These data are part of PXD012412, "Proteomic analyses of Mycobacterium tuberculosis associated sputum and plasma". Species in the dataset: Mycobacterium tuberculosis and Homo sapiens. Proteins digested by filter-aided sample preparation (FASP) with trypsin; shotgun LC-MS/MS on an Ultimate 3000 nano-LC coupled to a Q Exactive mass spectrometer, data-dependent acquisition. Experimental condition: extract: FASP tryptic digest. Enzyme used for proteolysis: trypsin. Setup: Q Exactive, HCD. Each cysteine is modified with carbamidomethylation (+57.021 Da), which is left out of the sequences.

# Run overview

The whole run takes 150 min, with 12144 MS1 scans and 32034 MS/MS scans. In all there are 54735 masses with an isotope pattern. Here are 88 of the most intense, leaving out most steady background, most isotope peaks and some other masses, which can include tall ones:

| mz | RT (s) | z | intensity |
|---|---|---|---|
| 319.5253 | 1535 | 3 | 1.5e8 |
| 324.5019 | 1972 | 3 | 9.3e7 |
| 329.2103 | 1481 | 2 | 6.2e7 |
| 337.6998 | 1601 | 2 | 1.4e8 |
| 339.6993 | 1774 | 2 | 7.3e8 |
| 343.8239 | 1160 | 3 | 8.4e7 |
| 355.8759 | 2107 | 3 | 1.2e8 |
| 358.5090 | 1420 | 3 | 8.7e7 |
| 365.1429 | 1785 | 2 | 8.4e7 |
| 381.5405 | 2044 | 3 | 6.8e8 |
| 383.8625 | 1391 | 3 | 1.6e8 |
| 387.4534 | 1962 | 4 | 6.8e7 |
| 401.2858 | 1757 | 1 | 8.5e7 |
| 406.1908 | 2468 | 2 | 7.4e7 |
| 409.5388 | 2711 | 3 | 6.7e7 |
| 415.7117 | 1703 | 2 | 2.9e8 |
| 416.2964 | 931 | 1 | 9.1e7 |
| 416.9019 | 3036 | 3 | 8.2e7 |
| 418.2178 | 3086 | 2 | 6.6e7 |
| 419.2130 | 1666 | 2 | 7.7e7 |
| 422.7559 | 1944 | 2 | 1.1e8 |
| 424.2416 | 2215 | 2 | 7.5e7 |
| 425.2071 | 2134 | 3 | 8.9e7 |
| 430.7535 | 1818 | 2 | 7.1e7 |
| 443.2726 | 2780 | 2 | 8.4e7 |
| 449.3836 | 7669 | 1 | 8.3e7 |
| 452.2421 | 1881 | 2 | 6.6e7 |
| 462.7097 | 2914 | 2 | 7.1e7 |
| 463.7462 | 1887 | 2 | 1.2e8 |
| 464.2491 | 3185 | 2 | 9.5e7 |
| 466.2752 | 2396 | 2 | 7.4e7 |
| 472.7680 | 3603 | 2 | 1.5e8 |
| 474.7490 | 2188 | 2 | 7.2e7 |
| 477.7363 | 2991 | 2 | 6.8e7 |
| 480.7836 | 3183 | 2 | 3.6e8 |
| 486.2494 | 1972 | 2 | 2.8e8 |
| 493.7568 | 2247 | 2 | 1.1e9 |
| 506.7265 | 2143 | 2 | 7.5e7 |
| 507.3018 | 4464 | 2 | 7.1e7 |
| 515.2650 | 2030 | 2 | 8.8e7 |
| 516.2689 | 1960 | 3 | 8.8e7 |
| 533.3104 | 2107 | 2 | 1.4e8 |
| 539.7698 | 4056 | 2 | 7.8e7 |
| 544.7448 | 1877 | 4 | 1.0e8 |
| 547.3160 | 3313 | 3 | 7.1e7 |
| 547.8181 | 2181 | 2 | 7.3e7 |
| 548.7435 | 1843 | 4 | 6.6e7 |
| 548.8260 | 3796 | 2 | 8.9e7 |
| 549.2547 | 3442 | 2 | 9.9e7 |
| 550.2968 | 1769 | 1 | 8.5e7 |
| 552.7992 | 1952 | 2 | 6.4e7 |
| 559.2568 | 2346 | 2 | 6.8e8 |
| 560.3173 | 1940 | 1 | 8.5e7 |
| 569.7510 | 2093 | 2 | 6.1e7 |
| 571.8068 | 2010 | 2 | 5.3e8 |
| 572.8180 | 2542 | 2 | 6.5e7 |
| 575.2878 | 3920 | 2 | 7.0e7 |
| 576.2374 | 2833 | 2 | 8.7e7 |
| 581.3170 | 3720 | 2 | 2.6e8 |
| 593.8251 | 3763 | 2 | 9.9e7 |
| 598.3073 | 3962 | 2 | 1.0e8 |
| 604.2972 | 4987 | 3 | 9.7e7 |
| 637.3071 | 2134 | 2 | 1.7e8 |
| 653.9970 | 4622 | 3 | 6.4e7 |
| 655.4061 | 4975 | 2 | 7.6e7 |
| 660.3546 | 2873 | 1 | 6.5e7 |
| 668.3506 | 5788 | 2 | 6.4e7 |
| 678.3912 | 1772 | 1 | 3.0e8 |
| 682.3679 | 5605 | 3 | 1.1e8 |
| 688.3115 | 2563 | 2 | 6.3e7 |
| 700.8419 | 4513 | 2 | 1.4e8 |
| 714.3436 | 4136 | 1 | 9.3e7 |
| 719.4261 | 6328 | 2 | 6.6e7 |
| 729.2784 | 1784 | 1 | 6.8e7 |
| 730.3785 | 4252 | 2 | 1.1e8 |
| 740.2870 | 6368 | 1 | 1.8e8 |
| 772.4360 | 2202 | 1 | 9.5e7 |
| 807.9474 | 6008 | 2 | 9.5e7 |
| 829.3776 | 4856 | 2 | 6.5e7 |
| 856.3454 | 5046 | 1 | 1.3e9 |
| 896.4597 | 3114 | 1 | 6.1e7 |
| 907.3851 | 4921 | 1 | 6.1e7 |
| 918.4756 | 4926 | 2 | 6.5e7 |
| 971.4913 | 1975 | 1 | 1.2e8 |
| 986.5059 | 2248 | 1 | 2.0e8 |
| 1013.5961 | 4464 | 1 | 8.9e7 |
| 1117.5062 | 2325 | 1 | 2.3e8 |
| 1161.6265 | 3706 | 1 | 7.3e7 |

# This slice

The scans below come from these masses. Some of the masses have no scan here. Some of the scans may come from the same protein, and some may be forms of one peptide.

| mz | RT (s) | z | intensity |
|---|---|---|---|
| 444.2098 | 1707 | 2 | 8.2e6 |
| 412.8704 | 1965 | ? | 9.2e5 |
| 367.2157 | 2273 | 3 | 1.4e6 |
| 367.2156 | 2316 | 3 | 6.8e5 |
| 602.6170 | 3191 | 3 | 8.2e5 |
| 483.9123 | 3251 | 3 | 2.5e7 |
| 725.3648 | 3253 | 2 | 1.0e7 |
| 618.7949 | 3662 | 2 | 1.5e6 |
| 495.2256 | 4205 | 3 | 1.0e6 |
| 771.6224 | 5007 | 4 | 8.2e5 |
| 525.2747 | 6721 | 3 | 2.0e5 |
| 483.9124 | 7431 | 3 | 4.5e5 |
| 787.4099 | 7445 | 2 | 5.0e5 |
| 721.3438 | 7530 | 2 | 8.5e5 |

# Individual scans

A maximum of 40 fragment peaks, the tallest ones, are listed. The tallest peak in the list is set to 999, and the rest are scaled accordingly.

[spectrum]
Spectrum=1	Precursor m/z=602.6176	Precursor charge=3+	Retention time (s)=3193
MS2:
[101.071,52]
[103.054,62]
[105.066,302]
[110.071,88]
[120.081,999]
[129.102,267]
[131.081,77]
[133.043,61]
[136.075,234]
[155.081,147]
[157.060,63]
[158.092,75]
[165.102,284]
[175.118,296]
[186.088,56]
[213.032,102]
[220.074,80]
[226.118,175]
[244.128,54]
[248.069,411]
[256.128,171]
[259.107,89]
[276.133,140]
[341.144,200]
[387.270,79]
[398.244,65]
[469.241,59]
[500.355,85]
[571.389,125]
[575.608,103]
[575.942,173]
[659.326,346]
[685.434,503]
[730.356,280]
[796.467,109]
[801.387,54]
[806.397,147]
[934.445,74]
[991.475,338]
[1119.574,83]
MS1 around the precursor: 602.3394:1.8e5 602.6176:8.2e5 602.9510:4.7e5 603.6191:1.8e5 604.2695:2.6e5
Peaks accounted for:
y1+	175.118
y5+	659.326
y6+	806.397
y7+	934.445
y8+	991.475
y9+	1119.574
y13++	730.356
b2+	248.069
y1-NH3+	158.092
a2+	220.074
internal PG	155.081
internal GQ	186.088
internal PGA	226.118
internal DK	244.128
internal QF	276.133
internal PGAD	341.144
internal PGADK	469.241
imm(Q)	101.071
imm(F)	120.081
imm(C(cam))	133.043
What it could be:
- SCVPGADKGQFPNLCR 0.99
Source protein: Lactotransferrin (LTF, P02788)

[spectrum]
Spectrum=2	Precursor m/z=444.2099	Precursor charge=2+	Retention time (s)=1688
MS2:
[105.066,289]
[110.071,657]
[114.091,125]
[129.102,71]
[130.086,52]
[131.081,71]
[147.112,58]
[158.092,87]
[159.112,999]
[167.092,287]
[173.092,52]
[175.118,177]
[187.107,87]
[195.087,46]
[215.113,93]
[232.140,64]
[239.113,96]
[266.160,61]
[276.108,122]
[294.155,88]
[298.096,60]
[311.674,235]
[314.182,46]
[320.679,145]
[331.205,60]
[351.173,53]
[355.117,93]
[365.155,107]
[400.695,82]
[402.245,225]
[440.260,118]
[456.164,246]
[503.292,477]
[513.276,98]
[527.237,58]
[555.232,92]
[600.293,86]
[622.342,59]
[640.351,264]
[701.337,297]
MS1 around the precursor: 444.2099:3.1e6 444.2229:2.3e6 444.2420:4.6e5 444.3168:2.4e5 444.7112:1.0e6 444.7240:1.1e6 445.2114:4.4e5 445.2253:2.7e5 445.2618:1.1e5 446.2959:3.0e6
Peaks accounted for: -
What it could be: unidentified

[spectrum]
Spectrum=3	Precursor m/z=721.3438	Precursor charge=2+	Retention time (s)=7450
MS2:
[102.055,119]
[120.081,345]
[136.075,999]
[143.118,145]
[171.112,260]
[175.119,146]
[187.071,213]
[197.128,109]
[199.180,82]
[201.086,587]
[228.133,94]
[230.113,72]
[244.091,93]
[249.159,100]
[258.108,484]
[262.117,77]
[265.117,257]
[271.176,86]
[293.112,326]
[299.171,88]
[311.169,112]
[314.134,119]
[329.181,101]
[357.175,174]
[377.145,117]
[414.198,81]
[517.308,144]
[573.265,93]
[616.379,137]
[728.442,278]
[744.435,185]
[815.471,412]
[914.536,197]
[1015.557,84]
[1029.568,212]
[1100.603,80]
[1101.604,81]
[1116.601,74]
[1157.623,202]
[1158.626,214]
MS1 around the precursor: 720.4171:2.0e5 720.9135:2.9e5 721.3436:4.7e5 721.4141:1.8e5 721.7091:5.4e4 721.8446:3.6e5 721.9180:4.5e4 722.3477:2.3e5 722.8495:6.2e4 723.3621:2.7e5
Peaks accounted for:
b2+	187.071
b3+	258.108
b4+	357.175
y2-H2O+	201.086
a3+	230.113
a4+	329.181
internal GGF	262.117
internal DGGF	377.145
imm(E)	102.055
imm(F)	120.081
imm(Y)	136.075
What it could be:
- ADAVTLDGGFIYEA 0.30
Source protein: Lactotransferrin (LTF, P02788), if the peptide is right

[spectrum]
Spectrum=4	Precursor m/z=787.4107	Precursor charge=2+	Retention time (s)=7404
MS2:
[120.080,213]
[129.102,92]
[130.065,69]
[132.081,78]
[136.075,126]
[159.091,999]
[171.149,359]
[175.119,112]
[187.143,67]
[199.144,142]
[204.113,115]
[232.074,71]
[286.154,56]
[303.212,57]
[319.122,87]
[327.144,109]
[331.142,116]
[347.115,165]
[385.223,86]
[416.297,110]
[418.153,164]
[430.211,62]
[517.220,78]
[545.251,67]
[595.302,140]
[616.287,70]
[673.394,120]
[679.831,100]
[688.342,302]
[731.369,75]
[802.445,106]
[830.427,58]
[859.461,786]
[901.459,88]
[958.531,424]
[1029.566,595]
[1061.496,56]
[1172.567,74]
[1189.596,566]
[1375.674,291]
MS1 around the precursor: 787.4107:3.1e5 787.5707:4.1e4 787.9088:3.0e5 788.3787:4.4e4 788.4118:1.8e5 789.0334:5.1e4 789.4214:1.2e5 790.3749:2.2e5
Peaks accounted for:
y2+	303.212
y3+	416.297
y5+	673.394
y6+	802.445
y7+	859.461
y8+	958.531
y9+	1029.566
y10+	1189.596
y10++	595.302
y11+	1375.674
y11++	688.342
b2+	199.144
b3+	385.223
b4+	545.251
b5+	616.287
y1-H2O+	129.102
y10-NH3+	1172.567
y11-NH3++	679.831
a2+	171.149
internal CA	232.074
internal VW	286.154
internal WC-CO	319.122
internal CAV	331.142
internal WC	347.115
internal WCA	418.153
internal VWCA	517.220
imm(W)	159.091
What it could be:
- VVWCAVGEQELRK 0.99
Source protein: Lactotransferrin (LTF, P02788)

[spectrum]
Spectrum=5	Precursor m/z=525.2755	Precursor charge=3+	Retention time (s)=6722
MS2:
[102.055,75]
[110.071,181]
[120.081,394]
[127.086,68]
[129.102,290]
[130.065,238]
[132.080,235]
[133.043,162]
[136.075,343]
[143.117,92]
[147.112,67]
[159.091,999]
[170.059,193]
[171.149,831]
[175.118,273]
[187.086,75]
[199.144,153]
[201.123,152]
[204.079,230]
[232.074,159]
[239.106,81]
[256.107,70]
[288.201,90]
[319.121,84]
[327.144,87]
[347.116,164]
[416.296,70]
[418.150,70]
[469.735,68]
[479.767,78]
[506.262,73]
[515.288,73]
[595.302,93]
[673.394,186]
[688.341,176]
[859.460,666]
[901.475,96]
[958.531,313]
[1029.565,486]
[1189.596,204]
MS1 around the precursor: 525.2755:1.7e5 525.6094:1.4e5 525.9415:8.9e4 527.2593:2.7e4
The same neutral mass as scan 4, at another charge, but 11 min earlier. Shared peaks include that scan's y3+, y5+, y7+, y8+, y9+, y10+, y10++ and y11++.
Peaks accounted for:
y1+	147.112
y3+	416.296
y5+	673.394
y7+	859.460
y8+	958.531
y8++	479.767
y9+	1029.565
y9++	515.288
y10+	1189.596
y10++	595.302
y11++	688.341
b2+	199.144
y1-H2O+	129.102
a2+	171.149
internal CA-CO	204.079
internal CA	232.074
internal WC-CO	319.121
internal WC	347.116
internal WCA	418.150
imm(E)	102.055
imm(C(cam))	133.043
imm(W)	159.091
What it could be:
- VVWCAVGEQELRK 0.99
Source protein: Lactotransferrin (LTF, P02788)

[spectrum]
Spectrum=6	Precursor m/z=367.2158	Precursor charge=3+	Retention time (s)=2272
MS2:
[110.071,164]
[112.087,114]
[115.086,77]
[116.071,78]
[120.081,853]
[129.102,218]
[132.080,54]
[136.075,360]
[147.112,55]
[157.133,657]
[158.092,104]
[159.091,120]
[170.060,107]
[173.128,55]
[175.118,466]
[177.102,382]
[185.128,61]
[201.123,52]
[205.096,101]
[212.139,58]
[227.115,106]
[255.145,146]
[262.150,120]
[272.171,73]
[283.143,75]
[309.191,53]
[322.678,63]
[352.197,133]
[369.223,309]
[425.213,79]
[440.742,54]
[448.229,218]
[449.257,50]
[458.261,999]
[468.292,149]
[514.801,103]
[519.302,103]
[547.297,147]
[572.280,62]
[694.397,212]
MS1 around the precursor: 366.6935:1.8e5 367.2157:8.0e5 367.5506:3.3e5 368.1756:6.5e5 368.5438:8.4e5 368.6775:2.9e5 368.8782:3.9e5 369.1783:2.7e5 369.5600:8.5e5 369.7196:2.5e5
Peaks accounted for:
y1+	175.118
y2+	272.171
y3+	369.223
y4+	468.292
y8++	458.261
y9++	514.801
b2+	185.128
y1-NH3+	158.092
y2-NH3+	255.145
y3-NH3+	352.197
y6-NH3+	694.397
y8-H2O++	449.257
a2+	157.133
internal GF-CO	177.102
internal GF	205.096
internal GFSR	448.229
imm(R-NH3)	112.087
imm(F)	120.081
What it could be:
- AIGFSRVPPR 0.99
Source protein: Lactotransferrin (LTF, P02788)

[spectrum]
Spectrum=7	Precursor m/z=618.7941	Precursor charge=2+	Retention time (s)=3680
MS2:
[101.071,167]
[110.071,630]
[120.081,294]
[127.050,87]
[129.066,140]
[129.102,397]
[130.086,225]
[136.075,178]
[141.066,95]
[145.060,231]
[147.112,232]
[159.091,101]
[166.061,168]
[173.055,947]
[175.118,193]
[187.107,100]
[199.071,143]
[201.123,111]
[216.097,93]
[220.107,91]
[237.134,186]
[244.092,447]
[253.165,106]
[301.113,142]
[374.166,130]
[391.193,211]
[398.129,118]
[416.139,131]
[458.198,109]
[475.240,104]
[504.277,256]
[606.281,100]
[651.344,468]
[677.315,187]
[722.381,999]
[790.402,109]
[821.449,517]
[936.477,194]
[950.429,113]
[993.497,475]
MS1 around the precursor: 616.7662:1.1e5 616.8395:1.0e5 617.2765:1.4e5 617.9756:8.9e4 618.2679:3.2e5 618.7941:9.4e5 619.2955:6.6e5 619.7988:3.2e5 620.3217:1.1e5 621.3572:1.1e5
Peaks accounted for:
y3+	391.193
y4+	504.277
y5+	651.344
y6+	722.381
y7+	821.449
y8+	936.477
y9+	993.497
b2+	173.055
b3+	244.092
b4+	301.113
b5+	416.139
y3-NH3+	374.166
b5-H2O+	398.129
a2+	145.060
a3+	216.097
internal GA-CO	101.071
internal GA	129.066
imm(F)	120.081
What it could be:
- DGAGDVAFIRES 0.99
Source protein: Lactotransferrin (LTF, P02788)

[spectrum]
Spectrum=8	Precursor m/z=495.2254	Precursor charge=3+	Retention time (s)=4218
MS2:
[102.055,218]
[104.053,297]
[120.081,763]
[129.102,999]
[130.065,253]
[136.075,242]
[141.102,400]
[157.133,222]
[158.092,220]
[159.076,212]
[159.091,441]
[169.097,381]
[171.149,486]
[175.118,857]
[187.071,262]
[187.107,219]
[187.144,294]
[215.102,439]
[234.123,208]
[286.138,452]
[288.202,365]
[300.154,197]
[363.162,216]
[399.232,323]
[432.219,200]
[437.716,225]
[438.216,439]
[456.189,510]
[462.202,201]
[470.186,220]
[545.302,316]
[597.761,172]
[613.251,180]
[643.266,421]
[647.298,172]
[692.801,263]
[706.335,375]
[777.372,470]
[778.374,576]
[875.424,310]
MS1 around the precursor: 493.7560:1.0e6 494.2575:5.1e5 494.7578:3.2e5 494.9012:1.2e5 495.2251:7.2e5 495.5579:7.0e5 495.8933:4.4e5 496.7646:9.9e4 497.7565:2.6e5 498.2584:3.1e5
Peaks accounted for:
y1+	175.118
y2+	288.202
y4+	545.302
y10++	643.266
y11++	692.801
y11+++	462.202
y1-NH3+	158.092
y3-H2O+	399.232
a2+	171.149
imm(E)	102.055
imm(W)	159.091
What it could be:
- VVWCAVGEQELR + a calcium ion in place of two protons (+37.947 Da) (site open) 0.40
Source protein: Lactotransferrin (LTF, P02788), if the peptide is right

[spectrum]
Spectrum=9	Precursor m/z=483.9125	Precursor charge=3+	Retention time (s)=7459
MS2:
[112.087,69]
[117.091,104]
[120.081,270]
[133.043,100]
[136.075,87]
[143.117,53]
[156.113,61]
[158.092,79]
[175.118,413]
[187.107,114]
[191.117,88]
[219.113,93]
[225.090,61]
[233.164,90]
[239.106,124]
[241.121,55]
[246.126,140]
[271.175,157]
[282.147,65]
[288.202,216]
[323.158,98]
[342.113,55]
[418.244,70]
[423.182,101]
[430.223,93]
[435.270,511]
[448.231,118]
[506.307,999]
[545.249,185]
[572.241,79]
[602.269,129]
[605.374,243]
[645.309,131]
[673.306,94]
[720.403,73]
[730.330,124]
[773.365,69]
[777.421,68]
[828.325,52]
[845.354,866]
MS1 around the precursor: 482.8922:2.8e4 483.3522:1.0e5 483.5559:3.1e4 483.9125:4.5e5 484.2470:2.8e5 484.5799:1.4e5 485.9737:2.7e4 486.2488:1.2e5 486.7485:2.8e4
Peaks accounted for:
y1+	175.118
y2+	288.202
y3+	435.270
y4+	506.307
y5+	605.374
y6+	720.403
y7+	777.421
b3+	430.223
b4+	545.249
b5+	602.269
b6+	673.306
b7+	730.330
b8+	845.354
b8++	423.182
y1-NH3+	158.092
y2-NH3+	271.175
y3-NH3+	418.244
b8-NH3+	828.325
a1+	133.043
a2+	246.126
a6+	645.309
internal AF-CO	191.117
internal AF	219.113
imm(R-NH3)	112.087
imm(F)	120.081
What it could be:
- CLRDGAGDVAFIR 0.99
Source protein: Lactotransferrin (LTF, P02788)

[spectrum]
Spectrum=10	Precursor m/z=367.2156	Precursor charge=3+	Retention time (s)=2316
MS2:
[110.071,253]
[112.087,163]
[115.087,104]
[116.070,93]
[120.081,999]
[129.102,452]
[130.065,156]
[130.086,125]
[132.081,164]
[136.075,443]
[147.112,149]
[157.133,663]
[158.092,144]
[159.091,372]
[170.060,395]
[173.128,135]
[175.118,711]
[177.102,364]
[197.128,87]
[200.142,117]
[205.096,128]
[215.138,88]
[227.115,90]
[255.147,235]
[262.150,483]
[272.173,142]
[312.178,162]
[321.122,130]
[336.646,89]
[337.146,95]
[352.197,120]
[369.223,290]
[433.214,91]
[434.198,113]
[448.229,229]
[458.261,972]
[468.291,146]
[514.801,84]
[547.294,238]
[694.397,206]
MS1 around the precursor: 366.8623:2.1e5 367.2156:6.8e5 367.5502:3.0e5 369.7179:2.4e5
The same precursor as scan 6. Recurring here: that scan's y1+, y2+, y3+, y4+, y8++ and y9++.
Peaks accounted for:
y1+	175.118
y2+	272.173
y3+	369.223
y4+	468.291
y8++	458.261
y9++	514.801
y1-NH3+	158.092
y2-NH3+	255.147
y3-NH3+	352.197
y6-NH3+	694.397
a2+	157.133
internal GF-CO	177.102
internal VP	197.128
internal GF	205.096
internal GFSR	448.229
imm(R-NH3)	112.087
imm(F)	120.081
What it could be:
- AIGFSRVPPR 0.99
Source protein: Lactotransferrin (LTF, P02788)

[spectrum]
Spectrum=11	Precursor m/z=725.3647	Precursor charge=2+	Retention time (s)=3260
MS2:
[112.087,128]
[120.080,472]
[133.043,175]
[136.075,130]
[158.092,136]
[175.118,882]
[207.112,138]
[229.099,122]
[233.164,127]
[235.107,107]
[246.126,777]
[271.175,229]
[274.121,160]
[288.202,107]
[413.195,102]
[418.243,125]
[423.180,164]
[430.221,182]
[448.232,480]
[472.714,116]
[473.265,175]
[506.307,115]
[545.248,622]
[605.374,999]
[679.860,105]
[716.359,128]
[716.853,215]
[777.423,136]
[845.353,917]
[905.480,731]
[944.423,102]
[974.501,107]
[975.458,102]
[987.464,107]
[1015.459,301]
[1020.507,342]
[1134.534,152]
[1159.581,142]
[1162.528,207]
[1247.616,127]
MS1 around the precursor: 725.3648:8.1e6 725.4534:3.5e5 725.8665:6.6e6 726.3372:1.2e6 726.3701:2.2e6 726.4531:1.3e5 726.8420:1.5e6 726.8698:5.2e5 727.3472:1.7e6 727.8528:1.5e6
The same neutral mass as scan 9, in a different charge state, but 70 min earlier. Recurring here: that scan's b4+, b8+, b8++, y1+, y2+, y4+, y5+ and y7+.
Peaks accounted for:
y1+	175.118
y2+	288.202
y4+	506.307
y5+	605.374
y7+	777.423
y9+	905.480
y10+	1020.507
b2+	274.121
b3+	430.221
b4+	545.248
b8+	845.353
b8++	423.180
b9+	944.423
b9++	472.714
b10+	1015.459
b11+	1162.528
y1-NH3+	158.092
y2-NH3+	271.175
y3-NH3+	418.243
y11-NH3+	1159.581
b3-NH3+	413.195
a1+	133.043
a2+	246.126
a10+	987.464
a11+	1134.534
p-H2O++	716.359
p-NH3++	716.853
imm(R-NH3)	112.087
imm(F)	120.080
What it could be:
- CLRDGAGDVAFIR 0.99
Source protein: Lactotransferrin (LTF, P02788)

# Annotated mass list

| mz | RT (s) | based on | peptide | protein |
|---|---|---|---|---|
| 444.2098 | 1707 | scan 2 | no label | - |
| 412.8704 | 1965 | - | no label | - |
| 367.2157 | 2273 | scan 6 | AIGFSRVPPR | LTF |
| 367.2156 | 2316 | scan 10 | AIGFSRVPPR | LTF |
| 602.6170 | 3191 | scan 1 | SCVPGADKGQFPNLCR | LTF |
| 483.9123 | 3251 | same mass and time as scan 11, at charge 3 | CLRDGAGDVAFIR | LTF |
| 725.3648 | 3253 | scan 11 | CLRDGAGDVAFIR | LTF |
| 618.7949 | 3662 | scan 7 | DGAGDVAFIRES | LTF |
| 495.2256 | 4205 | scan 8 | VVWCAVGEQELR with a calcium ion in place of two protons (+37.947 Da); the site is not settled (only a guess) | LTF, if the peptide is right |
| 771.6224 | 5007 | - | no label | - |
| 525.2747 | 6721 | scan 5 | VVWCAVGEQELRK | LTF |
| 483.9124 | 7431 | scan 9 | CLRDGAGDVAFIR | LTF |
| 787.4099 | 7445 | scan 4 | VVWCAVGEQELRK | LTF |
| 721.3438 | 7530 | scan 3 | ADAVTLDGGFIYEA (only a guess) | LTF, if the peptide is right |

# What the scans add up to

- Scans 1, 4, 5, 6, 7, 9, 10 and 11: 5 peptides of Lactotransferrin (LTF, P02788). These scans cover residues 175-190, 217-231, 323-332 and 364-376 of its 710 residues. Scans 3 and 8 may belong here too.